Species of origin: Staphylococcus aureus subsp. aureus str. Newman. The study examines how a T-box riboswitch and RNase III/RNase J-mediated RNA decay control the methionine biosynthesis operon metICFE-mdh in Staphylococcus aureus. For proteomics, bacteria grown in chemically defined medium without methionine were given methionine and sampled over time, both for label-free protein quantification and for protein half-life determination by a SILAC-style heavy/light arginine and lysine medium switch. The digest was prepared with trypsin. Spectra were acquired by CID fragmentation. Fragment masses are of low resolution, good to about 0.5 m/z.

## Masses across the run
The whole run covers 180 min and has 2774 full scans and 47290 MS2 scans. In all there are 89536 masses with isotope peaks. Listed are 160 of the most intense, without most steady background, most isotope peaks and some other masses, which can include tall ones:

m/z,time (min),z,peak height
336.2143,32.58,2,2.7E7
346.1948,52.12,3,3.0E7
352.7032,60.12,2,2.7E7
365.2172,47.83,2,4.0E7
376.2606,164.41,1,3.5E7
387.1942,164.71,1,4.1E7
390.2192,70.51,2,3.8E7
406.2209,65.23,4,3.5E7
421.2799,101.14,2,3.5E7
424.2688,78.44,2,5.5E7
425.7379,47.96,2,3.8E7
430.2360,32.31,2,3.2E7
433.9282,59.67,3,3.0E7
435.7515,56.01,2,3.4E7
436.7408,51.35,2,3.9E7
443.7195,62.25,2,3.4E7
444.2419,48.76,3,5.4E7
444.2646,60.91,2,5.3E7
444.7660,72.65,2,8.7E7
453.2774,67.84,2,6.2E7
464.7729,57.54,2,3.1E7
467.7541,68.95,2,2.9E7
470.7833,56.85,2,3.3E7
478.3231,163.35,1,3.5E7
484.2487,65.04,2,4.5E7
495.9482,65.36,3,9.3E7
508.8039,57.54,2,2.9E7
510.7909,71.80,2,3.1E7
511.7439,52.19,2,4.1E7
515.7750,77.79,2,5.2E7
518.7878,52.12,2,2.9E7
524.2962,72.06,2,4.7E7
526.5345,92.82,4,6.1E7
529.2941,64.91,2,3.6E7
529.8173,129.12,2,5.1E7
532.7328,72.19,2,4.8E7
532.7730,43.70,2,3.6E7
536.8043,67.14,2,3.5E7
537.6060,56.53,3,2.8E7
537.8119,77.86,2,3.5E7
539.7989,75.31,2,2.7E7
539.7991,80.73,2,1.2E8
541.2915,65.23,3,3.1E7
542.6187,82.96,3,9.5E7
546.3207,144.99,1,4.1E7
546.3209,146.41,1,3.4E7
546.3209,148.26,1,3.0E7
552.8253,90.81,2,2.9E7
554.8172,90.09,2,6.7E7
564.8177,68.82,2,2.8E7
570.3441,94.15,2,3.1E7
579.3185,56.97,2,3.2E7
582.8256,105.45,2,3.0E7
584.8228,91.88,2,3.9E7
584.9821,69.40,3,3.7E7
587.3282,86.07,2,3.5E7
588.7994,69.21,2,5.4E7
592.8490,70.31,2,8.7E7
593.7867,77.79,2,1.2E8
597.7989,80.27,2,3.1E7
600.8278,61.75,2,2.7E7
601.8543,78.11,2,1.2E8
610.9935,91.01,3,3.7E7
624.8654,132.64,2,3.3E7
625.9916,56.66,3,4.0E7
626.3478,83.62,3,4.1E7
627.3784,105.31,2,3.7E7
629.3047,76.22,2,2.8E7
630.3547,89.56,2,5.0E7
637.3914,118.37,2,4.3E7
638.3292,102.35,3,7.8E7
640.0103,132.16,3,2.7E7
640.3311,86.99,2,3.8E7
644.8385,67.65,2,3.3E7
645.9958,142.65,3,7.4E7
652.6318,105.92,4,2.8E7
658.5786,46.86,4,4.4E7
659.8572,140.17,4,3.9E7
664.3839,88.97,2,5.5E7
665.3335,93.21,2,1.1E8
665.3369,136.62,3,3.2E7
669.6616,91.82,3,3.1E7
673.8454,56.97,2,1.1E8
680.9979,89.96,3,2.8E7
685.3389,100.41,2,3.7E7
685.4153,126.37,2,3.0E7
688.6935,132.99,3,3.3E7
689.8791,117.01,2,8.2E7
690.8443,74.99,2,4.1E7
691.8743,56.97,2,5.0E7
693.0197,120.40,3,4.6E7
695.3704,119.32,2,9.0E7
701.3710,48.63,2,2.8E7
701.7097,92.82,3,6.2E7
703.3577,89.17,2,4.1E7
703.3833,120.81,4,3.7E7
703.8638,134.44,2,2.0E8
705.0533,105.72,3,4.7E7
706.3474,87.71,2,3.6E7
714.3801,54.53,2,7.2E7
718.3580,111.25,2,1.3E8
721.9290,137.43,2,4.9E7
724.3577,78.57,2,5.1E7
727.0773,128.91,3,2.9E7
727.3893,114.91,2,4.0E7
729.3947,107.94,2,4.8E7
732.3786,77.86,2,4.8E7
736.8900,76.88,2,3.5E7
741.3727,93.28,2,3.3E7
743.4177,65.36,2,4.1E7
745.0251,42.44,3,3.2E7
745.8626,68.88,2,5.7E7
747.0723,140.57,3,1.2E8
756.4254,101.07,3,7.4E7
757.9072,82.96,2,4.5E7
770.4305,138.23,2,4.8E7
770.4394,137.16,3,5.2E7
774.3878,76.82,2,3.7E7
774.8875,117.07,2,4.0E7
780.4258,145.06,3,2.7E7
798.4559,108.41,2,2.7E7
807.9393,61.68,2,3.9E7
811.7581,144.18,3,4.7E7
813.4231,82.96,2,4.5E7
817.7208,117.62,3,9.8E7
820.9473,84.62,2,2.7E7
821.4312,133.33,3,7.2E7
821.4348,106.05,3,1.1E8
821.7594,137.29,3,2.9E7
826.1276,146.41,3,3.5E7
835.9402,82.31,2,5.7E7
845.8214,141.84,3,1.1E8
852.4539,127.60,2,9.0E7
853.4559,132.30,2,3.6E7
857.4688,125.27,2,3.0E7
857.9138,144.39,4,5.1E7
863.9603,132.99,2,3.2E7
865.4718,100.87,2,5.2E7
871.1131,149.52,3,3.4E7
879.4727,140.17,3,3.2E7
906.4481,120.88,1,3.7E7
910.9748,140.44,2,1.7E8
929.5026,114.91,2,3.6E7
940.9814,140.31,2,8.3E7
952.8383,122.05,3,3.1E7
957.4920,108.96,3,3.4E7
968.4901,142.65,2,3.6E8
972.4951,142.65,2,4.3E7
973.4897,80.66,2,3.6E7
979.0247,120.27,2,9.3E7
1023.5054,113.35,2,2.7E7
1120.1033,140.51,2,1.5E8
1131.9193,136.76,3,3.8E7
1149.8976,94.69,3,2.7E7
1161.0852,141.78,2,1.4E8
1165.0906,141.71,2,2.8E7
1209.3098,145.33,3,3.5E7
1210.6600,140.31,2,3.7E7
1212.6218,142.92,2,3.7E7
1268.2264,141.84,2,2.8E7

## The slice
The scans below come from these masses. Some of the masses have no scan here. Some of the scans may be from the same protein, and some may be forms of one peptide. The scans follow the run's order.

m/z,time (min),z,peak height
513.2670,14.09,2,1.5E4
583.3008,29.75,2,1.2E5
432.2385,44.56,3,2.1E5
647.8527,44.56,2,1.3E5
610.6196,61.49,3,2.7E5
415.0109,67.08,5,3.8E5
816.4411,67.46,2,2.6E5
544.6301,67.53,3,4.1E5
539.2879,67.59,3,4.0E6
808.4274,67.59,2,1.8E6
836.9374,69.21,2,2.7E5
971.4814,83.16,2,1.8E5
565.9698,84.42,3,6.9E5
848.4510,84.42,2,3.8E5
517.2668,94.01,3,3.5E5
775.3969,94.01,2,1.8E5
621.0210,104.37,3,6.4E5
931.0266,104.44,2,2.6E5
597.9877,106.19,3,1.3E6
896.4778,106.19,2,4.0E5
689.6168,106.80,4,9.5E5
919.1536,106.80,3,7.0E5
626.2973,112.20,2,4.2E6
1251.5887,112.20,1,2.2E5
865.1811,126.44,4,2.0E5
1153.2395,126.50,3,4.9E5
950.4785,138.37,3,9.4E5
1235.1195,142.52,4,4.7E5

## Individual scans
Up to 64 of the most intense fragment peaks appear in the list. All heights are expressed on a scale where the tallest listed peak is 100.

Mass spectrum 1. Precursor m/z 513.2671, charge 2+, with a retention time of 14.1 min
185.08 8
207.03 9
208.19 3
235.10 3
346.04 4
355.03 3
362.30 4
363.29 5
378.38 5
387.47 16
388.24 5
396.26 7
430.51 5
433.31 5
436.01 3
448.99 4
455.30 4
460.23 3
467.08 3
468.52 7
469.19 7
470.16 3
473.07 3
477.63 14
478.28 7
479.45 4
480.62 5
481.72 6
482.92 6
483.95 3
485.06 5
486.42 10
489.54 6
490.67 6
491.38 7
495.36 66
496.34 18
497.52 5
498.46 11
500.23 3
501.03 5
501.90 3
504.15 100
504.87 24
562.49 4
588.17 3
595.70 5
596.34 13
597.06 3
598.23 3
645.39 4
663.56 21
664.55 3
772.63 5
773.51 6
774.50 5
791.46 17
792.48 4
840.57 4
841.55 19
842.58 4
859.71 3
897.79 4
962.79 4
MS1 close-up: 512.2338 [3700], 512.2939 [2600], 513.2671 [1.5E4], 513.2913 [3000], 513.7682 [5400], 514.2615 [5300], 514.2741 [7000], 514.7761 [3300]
Match: AYQTEASKK (0.99)
Interpreted peaks:
362.30	y3+
433.31	y4+
663.56	y6+
791.46	y7+
477.63	y8++
235.10	b2+
363.29	b3+
645.39	y6-H2O+
773.51	y7-H2O+
387.47	y7-H2O++
346.04	b3-NH3+
207.03	a2+
504.15	p-H2O++
664.55	y6+ isotope
792.48	y7+ isotope

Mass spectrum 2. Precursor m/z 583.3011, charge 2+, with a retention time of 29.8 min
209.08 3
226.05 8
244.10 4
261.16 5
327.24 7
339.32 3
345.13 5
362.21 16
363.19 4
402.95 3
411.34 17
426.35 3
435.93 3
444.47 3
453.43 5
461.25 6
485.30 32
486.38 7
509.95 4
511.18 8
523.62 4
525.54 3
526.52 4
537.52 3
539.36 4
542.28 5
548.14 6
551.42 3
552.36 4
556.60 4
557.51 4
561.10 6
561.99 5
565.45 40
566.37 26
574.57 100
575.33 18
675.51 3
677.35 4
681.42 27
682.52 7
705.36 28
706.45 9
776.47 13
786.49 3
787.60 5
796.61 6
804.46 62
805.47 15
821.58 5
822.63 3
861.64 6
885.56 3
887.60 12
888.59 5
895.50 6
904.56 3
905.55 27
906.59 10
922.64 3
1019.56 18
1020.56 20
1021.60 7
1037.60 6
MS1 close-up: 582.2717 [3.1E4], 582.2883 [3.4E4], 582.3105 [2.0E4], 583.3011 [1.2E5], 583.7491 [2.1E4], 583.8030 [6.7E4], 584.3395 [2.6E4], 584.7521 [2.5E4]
Match: NRVDGYVTNK (0.99)
Interpreted peaks:
261.16	y2+
362.21	y3+
461.25	y4+
681.42	y6+
895.50	y8+
485.30	b4+
542.28	b5+
705.36	b6+
804.46	b7+
905.55	b8+
1019.56	b9+
786.49	b7-H2O+
887.60	b8-H2O+
677.35	a6+
776.47	a7+
574.57	p-H2O++
363.19	y3+ isotope
486.38	b4+ isotope
682.52	y6+ isotope
706.45	b6+ isotope
805.47	b7+ isotope
906.59	b8+ isotope

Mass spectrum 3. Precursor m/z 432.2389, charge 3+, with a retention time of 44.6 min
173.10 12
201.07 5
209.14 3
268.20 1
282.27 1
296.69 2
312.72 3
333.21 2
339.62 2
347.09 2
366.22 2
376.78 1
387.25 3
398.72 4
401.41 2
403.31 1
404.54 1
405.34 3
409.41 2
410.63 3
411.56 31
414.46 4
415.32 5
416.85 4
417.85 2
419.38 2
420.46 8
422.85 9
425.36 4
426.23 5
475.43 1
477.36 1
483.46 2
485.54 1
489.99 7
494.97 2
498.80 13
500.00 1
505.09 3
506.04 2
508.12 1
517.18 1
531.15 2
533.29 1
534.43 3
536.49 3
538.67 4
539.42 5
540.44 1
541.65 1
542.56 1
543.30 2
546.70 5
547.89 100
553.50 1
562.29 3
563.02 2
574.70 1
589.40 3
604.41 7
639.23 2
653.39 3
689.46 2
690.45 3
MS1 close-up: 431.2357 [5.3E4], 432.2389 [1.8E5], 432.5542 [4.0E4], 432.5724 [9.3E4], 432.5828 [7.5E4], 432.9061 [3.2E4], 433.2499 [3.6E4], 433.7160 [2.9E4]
Match: SLDKVYNQTVK (0.99)
Interpreted peaks:
589.40	y5+
547.89	y9++
604.41	y10++
201.07	b2+
173.10	a2+

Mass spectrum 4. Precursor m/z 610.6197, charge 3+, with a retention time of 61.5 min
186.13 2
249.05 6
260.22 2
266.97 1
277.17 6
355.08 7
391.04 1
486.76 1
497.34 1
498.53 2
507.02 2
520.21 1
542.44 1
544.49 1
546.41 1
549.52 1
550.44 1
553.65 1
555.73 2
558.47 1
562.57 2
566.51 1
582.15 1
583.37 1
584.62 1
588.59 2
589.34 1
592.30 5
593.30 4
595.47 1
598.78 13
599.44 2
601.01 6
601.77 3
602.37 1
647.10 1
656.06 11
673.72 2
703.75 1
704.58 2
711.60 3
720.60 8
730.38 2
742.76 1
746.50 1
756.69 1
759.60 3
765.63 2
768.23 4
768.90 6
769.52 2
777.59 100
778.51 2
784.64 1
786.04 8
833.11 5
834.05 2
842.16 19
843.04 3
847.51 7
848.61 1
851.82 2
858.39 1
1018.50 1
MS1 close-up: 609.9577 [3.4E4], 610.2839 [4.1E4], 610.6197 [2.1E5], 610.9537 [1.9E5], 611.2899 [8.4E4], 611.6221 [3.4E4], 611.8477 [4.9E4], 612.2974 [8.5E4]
Match: FENESVEHFANHEIK (0.50); alternatively FENESVEHFANHELK (0.50)
Interpreted peaks for the first candidate:
656.06	y11++
720.60	y12++
777.59	y13++
842.16	y14++
277.17	b2+
786.04	b13++
249.05	a2+

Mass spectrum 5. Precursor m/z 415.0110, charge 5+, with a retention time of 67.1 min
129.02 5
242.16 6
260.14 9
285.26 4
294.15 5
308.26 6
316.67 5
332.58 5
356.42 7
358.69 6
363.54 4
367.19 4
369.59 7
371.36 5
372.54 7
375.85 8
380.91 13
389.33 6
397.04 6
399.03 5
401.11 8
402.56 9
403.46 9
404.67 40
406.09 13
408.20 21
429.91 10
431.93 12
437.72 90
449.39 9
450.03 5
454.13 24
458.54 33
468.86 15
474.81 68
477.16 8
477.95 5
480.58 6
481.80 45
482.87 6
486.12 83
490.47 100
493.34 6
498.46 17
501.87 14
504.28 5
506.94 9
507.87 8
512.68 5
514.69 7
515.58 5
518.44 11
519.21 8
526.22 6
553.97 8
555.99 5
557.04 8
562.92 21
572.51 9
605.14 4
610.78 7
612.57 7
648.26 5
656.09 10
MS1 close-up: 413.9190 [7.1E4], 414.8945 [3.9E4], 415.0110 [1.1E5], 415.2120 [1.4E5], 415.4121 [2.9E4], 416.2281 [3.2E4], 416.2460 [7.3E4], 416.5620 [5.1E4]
Match: LKFENESVEHFANHEIK (0.50); alternatively LKFENESVEHFANHELK (0.50)
Interpreted peaks for the first candidate:
260.14	y2+
526.22	y4+
429.91	y7++
498.46	y8++
562.92	y9++
375.85	y9+++
656.09	y11++
437.72	y11+++
518.44	b4+

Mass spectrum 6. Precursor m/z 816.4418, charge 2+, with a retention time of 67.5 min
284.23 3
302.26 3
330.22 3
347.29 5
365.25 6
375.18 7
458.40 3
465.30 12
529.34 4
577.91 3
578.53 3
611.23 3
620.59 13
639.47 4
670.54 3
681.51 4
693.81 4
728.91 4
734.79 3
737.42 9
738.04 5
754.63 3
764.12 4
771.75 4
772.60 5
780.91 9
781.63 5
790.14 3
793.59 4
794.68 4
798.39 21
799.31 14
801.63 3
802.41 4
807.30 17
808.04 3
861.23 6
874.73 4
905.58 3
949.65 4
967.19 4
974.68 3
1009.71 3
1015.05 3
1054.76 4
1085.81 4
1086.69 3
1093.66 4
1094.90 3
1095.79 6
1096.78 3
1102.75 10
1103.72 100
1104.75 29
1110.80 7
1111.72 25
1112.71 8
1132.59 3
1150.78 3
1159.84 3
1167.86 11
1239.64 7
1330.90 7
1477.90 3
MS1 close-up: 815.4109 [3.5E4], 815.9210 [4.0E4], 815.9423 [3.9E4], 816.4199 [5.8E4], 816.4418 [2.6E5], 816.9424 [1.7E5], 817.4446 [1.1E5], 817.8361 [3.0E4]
Match: ASSFK(+8)PTNNVIYFK(+8) (0.99)
Interpreted peaks:
302.26	y2+
465.30	y3+
578.53	y4+
905.58	y7+
1103.72	y9+
620.59	y10++
737.42	y12++
780.91	y13++
529.34	b5+
1054.76	b10+
1167.86	b11+
1330.90	b12+
1477.90	b13+
284.23	y2-H2O+
1085.81	y9-H2O+
375.18	b4-H2O+
1150.78	b11-NH3+
365.25	a4+
807.30	p-H2O++
1104.75	y9+ isotope

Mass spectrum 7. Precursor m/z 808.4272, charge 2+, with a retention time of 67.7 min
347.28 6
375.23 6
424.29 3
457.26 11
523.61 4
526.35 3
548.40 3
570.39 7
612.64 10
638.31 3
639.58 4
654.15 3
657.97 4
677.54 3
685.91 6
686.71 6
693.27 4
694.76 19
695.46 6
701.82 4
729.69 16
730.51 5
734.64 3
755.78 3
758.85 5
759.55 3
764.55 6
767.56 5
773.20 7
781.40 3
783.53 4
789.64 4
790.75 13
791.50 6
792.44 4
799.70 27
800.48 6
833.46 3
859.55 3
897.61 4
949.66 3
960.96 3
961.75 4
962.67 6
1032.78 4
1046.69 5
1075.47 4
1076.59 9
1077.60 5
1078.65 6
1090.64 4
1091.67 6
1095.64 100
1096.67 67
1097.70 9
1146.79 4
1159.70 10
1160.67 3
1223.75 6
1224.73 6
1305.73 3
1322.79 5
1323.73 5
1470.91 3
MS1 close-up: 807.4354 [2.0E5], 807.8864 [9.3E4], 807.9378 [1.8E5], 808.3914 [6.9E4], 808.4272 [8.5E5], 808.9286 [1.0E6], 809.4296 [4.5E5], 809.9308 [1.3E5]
Match: ASSFKPTNNVIYFK (0.99)
Interpreted peaks:
457.26	y3+
570.39	y4+
783.53	y6+
897.61	y7+
1095.64	y9+
548.40	y9++
1223.75	y10+
612.64	y10++
685.91	y11++
729.69	y12++
833.46	b8+
1046.69	b10+
1159.70	b11+
1322.79	b12+
1078.65	y9-NH3+
375.23	b4-H2O+
1305.73	b12-NH3+
799.70	p-H2O++
1096.67	y9+ isotope
1160.67	b11+ isotope
1323.73	b12+ isotope

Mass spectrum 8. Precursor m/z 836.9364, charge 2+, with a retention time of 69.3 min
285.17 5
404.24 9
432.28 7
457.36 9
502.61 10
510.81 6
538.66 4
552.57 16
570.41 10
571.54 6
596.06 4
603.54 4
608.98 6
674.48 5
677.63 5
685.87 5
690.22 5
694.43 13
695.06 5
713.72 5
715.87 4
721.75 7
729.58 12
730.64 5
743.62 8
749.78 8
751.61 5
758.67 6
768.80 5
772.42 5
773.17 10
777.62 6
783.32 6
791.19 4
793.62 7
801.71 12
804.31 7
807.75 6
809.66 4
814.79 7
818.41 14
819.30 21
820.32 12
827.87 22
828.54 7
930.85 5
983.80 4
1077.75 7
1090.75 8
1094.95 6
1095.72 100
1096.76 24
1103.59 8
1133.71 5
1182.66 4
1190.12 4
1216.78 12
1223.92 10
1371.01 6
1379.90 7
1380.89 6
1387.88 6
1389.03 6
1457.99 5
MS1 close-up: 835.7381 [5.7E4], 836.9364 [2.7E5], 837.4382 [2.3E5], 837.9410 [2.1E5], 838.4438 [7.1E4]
Compared with scan 7, the neutral mass is about 57.02 Da heavier. Recurring here: that scan's y3+, y4+, y9+, y10+ and y12++. Moved by the same mass: scan 7's b10+ to 1103.59, b11+ to 1216.78, b12+ to 1379.90.
Match: (cam)-ASSFKPTNNVIYFK (0.65)
Interpreted peaks:
457.36	y3+
570.41	y4+
1095.72	y9+
1223.92	y10+
1371.01	y11+
1457.99	y12+
729.58	y12++
773.17	y13++
1103.59	b10+
1216.78	b11+
1379.90	b12+
1077.75	y9-H2O+
285.17	b3-H2O+
432.28	b4-H2O+
552.57	b10++ or y4-H2O+
827.87	p-H2O++
1096.76	y9+ isotope
1380.89	b12+ isotope

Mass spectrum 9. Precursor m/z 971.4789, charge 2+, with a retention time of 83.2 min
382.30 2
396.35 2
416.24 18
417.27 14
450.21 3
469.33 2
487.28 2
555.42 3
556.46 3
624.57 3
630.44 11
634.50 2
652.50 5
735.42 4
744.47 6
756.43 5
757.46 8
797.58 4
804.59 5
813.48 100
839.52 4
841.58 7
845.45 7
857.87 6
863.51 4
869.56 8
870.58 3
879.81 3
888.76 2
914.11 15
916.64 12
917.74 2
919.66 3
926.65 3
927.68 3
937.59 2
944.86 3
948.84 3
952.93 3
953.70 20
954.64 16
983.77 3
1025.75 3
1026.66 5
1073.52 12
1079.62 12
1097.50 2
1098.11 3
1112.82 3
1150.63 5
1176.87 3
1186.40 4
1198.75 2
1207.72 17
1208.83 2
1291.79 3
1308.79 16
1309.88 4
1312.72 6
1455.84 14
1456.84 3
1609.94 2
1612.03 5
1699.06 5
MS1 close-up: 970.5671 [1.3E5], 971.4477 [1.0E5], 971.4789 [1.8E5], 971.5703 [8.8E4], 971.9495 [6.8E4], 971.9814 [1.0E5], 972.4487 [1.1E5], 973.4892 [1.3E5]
Match: DKSGVFTGAYATNPLSGEK (0.99)
Interpreted peaks:
630.44	y6+
744.47	y7+
916.64	y9+
1079.62	y10+
1150.63	y11+
1207.72	y12+
1308.79	y13+
1455.84	y14+
1612.03	y16+
1699.06	y17+
914.11	y18++
487.28	b5+
634.50	b6+
735.42	b7+
863.51	b9+
1026.66	b10+
1097.50	b11+
1198.75	b12+
1312.72	b13+
1609.94	b16+
1291.79	y13-NH3+
469.33	b5-H2O+
917.74	y9+ isotope
1208.83	y12+ isotope
1309.88	y13+ isotope
1456.84	y14+ isotope

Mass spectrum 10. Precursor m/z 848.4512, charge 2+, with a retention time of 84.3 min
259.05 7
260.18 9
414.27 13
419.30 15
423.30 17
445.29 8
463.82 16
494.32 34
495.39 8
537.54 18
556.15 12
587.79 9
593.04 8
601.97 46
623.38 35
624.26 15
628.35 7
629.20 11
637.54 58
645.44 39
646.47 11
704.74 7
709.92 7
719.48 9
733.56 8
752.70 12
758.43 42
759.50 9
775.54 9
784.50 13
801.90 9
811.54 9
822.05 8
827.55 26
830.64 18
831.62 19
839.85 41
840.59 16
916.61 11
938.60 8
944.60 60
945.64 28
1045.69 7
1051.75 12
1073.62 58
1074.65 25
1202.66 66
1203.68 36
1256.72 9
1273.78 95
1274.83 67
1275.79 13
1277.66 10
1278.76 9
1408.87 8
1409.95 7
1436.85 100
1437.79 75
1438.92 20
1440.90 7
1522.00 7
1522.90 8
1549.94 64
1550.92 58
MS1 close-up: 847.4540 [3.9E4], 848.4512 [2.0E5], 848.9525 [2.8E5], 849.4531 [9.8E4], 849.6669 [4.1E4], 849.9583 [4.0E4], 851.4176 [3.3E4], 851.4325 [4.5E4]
Match: RVYPELSVEEAYIK (0.99)
Interpreted peaks:
260.18	y2+
423.30	y3+
494.32	y4+
623.38	y5+
938.60	y8+
1051.75	y9+
1277.66	y11+
1440.90	y12+
419.30	b3+
645.44	b5+
758.43	b6+
944.60	b8+
1073.62	b9+
537.54	b9++
1202.66	b10+
601.97	b10++
1273.78	b11+
637.54	b11++
1436.85	b12+
1549.94	b13+
775.54	b13++
1522.90	y13-NH3+
628.35	b5-NH3+
827.55	b7-H2O+
1256.72	b11-NH3+
709.92	b12-H2O++
916.61	a8+
1045.69	a9+
839.85	p-H2O++
495.39	y4+ isotope
624.26	y5+ isotope
646.47	b5+ isotope
759.50	b6+ isotope
945.64	b8+ isotope
1074.65	b9+ isotope
1203.68	b10+ isotope
1274.83	b11+ isotope
1278.76	y11+ isotope
1437.79	b12+ isotope
1550.92	b13+ isotope

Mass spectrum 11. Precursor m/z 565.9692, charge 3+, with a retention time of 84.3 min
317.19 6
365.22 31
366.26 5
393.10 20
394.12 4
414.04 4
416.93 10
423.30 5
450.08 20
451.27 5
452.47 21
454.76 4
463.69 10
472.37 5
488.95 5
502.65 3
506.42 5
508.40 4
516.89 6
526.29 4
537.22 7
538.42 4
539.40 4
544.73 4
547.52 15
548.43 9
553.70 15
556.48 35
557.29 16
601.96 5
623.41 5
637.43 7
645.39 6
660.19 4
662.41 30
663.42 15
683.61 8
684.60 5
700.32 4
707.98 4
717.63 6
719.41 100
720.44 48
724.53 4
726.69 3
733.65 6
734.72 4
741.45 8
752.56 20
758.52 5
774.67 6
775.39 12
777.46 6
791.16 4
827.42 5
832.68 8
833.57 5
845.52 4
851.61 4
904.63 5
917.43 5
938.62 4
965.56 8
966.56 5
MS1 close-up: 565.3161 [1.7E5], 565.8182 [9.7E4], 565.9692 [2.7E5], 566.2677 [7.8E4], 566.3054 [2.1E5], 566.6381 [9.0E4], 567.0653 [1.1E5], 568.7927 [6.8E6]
The same neutral mass as scan 10, at another charge and at about the same time. The peaks in common include that scan's b5+, b6+, b13++, y5+ and y8+.
Match: RVYPELSVEEAYIK (0.99)
Interpreted peaks:
623.41	y5+
752.56	y6+
938.62	y8+
526.29	y9++
645.39	b5+
758.52	b6+
845.52	b7+
775.39	b13++
463.69	b8-H2O++

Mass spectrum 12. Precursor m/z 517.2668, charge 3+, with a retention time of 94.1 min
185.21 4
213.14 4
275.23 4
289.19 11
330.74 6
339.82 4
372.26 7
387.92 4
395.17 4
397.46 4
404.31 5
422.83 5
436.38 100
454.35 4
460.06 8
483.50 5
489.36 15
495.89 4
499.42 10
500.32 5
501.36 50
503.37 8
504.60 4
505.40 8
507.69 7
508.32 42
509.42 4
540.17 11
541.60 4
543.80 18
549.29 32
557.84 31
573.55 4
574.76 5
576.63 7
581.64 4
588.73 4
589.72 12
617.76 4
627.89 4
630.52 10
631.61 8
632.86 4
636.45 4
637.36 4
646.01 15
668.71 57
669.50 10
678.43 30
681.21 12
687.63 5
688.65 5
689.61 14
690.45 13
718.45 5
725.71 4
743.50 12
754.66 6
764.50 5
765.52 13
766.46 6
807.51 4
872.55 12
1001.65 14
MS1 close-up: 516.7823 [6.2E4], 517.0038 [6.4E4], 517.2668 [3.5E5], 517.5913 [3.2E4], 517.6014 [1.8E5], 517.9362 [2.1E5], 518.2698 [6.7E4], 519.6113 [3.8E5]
Match: VAKTDDLEELFNR (0.99)
Interpreted peaks:
289.19	y2+
436.38	y3+
549.29	y4+
678.43	y5+
807.51	y6+
404.31	y6++
630.52	b6+
743.50	b7+
872.55	b8+
1001.65	b9+
501.36	b9++
557.84	b10++
688.65	b12++

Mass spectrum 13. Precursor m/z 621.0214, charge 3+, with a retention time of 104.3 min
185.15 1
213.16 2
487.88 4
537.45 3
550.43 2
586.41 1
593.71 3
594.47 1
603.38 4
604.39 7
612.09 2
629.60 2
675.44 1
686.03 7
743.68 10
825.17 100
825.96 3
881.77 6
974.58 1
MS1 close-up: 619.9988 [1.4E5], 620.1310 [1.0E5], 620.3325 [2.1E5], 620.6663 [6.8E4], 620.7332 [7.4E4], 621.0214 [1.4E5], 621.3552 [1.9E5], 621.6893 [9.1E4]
Match: VLYDLAIVPTKEPFQK (0.99)
Interpreted peaks:
974.58	y8+
487.88	y8++
537.45	y9++
593.71	y10++
686.03	y12++
743.68	y13++
825.17	y14++
550.43	y14+++
881.77	y15++
213.16	b2+
604.39	b5+
675.44	b6+

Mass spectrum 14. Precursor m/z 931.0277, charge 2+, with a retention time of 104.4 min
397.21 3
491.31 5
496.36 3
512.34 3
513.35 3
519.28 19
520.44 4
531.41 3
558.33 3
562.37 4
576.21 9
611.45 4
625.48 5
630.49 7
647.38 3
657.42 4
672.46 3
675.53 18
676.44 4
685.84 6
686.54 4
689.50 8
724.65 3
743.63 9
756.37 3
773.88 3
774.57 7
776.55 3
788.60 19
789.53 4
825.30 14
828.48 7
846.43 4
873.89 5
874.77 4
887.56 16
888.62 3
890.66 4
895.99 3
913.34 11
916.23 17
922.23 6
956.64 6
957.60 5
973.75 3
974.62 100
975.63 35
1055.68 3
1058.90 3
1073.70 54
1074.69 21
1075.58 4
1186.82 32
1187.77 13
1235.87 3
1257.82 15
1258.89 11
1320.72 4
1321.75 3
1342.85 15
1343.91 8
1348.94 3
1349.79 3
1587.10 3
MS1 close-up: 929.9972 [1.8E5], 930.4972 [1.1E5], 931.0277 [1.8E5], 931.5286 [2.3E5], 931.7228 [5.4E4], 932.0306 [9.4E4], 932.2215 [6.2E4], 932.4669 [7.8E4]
The same neutral mass as scan 13, at another charge and at about the same time. The peaks in common include that scan's b6+, y8+, y13++ and y14++.
Match: VLYDLAIVPTKEPFQK (0.99)
Interpreted peaks:
519.28	y4+
776.55	y6+
974.62	y8+
1073.70	y9+
1186.82	y10+
1257.82	y11+
743.63	y13++
825.30	y14++
491.31	b4+
675.53	b6+
788.60	b7+
887.56	b8+
1342.85	b12+
1587.10	b14+
630.49	y5-H2O+
1055.68	y9-H2O+
657.42	b6-H2O+
647.38	a6+
922.23	p-H2O++
520.44	y4+ isotope
676.44	b6+ isotope
789.53	b7+ isotope
888.62	b8+ isotope
975.63	y8+ isotope
1074.69	y9+ isotope
1187.77	y10+ isotope
1258.89	y11+ isotope
1343.91	b12+ isotope

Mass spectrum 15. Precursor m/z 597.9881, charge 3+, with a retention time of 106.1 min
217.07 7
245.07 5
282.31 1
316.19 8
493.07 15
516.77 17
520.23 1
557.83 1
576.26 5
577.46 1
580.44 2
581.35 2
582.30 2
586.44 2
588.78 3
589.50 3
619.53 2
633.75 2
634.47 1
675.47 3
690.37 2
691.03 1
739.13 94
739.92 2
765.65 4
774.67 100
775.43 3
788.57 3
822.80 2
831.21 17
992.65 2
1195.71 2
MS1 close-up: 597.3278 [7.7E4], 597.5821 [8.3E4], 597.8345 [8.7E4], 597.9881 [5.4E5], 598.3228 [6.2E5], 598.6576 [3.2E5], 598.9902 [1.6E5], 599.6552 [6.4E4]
Match: MLAPIAPHIGEELWSK (0.90)
Interpreted peaks:
1195.71	y10+
633.75	y11++
690.37	y12++
739.13	y13++
493.07	y13+++
774.67	y14++
516.77	y14+++
245.07	b2+
316.19	b3+
589.50	y10-H2O++

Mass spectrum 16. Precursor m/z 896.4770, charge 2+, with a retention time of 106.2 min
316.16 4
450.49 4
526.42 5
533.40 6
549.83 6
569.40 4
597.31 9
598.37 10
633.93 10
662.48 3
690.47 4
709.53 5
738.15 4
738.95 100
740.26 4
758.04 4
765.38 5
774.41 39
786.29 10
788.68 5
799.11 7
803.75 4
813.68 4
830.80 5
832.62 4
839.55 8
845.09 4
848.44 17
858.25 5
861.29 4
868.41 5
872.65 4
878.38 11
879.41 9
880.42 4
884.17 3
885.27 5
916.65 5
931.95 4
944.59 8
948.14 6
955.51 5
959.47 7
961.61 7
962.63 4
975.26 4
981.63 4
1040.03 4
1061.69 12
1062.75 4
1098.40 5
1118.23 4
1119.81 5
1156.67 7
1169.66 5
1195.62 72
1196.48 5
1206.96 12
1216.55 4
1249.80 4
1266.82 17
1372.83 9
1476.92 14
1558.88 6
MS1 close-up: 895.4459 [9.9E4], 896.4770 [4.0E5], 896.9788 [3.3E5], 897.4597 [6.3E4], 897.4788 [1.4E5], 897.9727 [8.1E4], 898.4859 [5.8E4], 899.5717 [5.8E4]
The same neutral mass as scan 15, at another charge and at about the same time. Recurring here: scan 15's b3+, y10+, y11++, y12++ and y13++.
Match: MLAPIAPHIGEELWSK (0.99)
Interpreted peaks:
533.40	y4+
662.48	y5+
848.44	y7+
961.61	y8+
549.83	y9++
1195.62	y10+
598.37	y10++
1266.82	y11+
633.93	y11++
690.47	y12++
1476.92	y13+
738.95	y13++
316.16	b3+
526.42	b5+
597.31	b6+
1372.83	b13+
1558.88	b14+
569.40	a6+
916.65	a9+
774.41	y14++ or y6-NH3+
962.63	y8+ isotope
1196.48	y10+ isotope

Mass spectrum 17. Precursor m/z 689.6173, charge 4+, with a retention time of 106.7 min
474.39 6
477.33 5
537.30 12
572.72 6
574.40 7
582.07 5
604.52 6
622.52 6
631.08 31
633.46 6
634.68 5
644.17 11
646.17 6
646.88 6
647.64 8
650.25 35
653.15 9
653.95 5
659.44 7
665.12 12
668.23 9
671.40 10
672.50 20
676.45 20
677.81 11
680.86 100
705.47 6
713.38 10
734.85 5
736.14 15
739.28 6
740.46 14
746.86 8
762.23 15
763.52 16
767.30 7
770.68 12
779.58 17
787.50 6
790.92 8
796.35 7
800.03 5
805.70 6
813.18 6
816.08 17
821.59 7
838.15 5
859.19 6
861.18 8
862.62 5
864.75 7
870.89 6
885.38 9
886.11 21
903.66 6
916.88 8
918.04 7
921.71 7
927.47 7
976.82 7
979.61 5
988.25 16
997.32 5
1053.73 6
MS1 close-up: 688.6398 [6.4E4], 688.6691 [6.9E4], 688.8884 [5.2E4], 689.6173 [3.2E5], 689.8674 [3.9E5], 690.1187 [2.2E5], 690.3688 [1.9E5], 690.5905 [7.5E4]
Match: NRVDGYVTNKLPLSYNGTIIDQFK (0.99)
Interpreted peaks:
537.30	y4+
650.25	y5+
763.52	y6+
705.47	b6+
631.08	b11++
736.14	b13++
779.58	b14++
861.18	b15++
770.68	b14-H2O++
988.25	b18-H2O++

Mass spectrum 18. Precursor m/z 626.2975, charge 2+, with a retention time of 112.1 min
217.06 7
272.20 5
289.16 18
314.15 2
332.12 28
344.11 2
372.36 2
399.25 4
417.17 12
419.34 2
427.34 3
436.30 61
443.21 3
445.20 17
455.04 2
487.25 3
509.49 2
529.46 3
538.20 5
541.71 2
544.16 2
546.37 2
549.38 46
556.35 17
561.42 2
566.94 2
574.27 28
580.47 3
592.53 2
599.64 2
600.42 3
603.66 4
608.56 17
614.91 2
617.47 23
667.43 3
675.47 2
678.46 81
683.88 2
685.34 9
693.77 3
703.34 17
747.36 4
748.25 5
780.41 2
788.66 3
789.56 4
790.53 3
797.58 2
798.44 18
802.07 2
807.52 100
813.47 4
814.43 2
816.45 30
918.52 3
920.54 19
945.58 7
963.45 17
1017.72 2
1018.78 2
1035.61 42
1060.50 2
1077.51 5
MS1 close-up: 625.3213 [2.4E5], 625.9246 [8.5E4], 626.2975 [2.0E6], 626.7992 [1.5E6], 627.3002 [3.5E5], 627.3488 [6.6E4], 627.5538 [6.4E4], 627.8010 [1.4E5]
Compared with scan 12, this peptide measures about 298.20 Da lighter. Shared peaks include that scan's y2+, y3+, y4+, y5+ and y6+. Shifted by that mass: scan 12's b6+ to 332.12 (b3+ here), b7+ to 445.20 (b4+ here), b8+ to 574.27 (b5+ here), b9+ to 703.34 (b6+ here).
Match: TDDLEELFNR (0.99)
Interpreted peaks:
289.16	y2+
436.30	y3+
549.38	y4+
678.46	y5+
807.52	y6+
920.54	y7+
1035.61	y8+
217.06	b2+
332.12	b3+
445.20	b4+
574.27	b5+
703.34	b6+
816.45	b7+
963.45	b8+
1077.51	b9+
272.20	y2-NH3+
314.15	b3-H2O+
427.34	b4-H2O+
556.35	b5-H2O+
685.34	b6-H2O+
798.44	b7-H2O+
945.58	b8-H2O+
1060.50	b9-NH3+
417.17	a4+
617.47	p-H2O++

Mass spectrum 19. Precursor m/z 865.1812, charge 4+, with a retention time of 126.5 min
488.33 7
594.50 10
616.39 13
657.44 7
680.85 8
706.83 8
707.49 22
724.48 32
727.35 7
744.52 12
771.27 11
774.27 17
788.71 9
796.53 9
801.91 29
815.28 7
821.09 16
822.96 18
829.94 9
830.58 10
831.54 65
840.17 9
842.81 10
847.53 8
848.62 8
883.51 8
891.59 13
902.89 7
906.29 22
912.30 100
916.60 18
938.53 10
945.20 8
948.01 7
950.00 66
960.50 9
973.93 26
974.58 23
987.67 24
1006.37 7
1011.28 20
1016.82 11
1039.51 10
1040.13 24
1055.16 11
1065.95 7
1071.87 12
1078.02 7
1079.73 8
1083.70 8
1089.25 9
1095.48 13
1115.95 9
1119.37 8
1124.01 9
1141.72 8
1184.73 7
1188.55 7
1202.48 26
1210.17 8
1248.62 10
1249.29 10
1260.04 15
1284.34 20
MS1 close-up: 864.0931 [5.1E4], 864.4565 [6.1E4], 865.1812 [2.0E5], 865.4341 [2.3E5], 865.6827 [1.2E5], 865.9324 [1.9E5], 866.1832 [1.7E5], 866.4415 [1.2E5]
Match: GAANLALISEDPDLMDGIDSQKLQAFQQQNAR (0.99)
Interpreted peaks:
488.33	y4+
616.39	y5+
744.52	y6+
891.59	y7+
831.54	y14++
916.60	y16++
973.93	y17++
1039.51	y18++
1202.48	y21++
1260.04	y22++
912.30	y24+++
950.00	y25+++
724.48	b8+
842.81	b17++
1184.73	b23++
1248.62	b24++
1284.34	b25++
727.35	y6-NH3+
707.49	b8-NH3+

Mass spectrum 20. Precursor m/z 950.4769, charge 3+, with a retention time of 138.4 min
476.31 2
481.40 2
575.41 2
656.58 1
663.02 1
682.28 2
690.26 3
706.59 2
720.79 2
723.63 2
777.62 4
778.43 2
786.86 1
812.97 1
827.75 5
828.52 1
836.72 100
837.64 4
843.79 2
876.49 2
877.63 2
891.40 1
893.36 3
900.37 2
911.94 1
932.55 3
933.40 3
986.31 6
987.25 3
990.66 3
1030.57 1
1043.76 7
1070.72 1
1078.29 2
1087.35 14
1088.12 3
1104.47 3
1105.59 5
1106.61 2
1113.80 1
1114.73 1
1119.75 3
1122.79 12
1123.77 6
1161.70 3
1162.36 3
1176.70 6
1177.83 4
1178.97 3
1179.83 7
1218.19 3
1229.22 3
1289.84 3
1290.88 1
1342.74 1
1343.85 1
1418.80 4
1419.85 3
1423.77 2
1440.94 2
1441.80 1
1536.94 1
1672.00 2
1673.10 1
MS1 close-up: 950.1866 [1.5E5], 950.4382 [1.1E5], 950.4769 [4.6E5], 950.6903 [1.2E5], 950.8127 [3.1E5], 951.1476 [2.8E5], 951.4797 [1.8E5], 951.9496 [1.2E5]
Match: DGEIIDFSAGKGEAVLKDLINTDEGSR (0.90)
Interpreted peaks:
1161.70	y22++
1218.19	y23++
893.36	y25+++
1105.59	a11+

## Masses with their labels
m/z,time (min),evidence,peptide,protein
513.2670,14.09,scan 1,AYQTEASKK,leuS
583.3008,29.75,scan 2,NRVDGYVTNK,pepS
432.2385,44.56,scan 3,SLDKVYNQTVK,leuS
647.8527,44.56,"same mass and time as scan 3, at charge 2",SLDKVYNQTVK,leuS
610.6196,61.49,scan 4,FENESVEHFANHEIK (I or L uncertain),pepS
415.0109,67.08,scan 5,LKFENESVEHFANHEIK (I or L uncertain),pepS
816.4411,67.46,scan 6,ASSFK(+8)PTNNVIYFK(+8),NWMN_0885 (or a close relative)
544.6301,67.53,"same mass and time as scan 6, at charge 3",ASSFK(+8)PTNNVIYFK(+8),NWMN_0885 (or a close relative)
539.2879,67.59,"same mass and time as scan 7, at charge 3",ASSFKPTNNVIYFK,NWMN_0885 (or a close relative)
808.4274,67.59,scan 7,ASSFKPTNNVIYFK,NWMN_0885 (or a close relative)
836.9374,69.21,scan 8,(cam)-ASSFKPTNNVIYFK (uncertain),"NWMN_0885 (or a close relative), if the peptide is right"
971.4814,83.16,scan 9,DKSGVFTGAYATNPLSGEK,leuS
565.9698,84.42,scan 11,RVYPELSVEEAYIK,pepS
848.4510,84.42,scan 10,RVYPELSVEEAYIK,pepS
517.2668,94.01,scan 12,VAKTDDLEELFNR,NWMN_0885 (or a close relative)
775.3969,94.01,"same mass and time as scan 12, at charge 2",VAKTDDLEELFNR,NWMN_0885 (or a close relative)
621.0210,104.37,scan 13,VLYDLAIVPTKEPFQK,leuS
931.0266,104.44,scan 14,VLYDLAIVPTKEPFQK,leuS
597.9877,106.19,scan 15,MLAPIAPHIGEELWSK,leuS
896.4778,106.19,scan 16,MLAPIAPHIGEELWSK,leuS
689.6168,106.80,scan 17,NRVDGYVTNKLPLSYNGTIIDQFK,pepS
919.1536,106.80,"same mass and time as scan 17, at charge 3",NRVDGYVTNKLPLSYNGTIIDQFK,pepS
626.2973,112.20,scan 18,TDDLEELFNR,NWMN_0885 (or a close relative)
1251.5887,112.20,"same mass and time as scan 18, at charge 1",TDDLEELFNR,NWMN_0885 (or a close relative)
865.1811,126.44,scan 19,GAANLALISEDPDLMDGIDSQKLQAFQQQNAR,pepS
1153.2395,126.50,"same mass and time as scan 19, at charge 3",GAANLALISEDPDLMDGIDSQKLQAFQQQNAR,pepS
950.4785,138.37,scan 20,DGEIIDFSAGKGEAVLKDLINTDEGSR,pepS
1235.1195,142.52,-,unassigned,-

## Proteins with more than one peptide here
- Scans 1, 3, 9, 13, 14, 15 and 16: 5 peptides of Leucine--tRNA ligase (leuS, A6QHU1). These scans cover residues 281-289, 300-318, 548-563, 653-663 and 705-720 of its 805 residues.
- Scans 2, 4, 5, 10, 11, 17, 19 and 20: 7 peptides of Aminopeptidase PepS (pepS, A0A0H3K9D2). These scans cover residues 70-86, 100-131, 160-173, 264-287 and 292-318 of its 418 residues.
- Scans 6, 7, 12 and 18: 3 peptides of Putative phosphoesterase NWMN_0885 (NWMN_0885, A6QFM5). These scans cover residues 72-98 of its 169 residues. Each could also come from a close relative. Scan 8 may belong here too.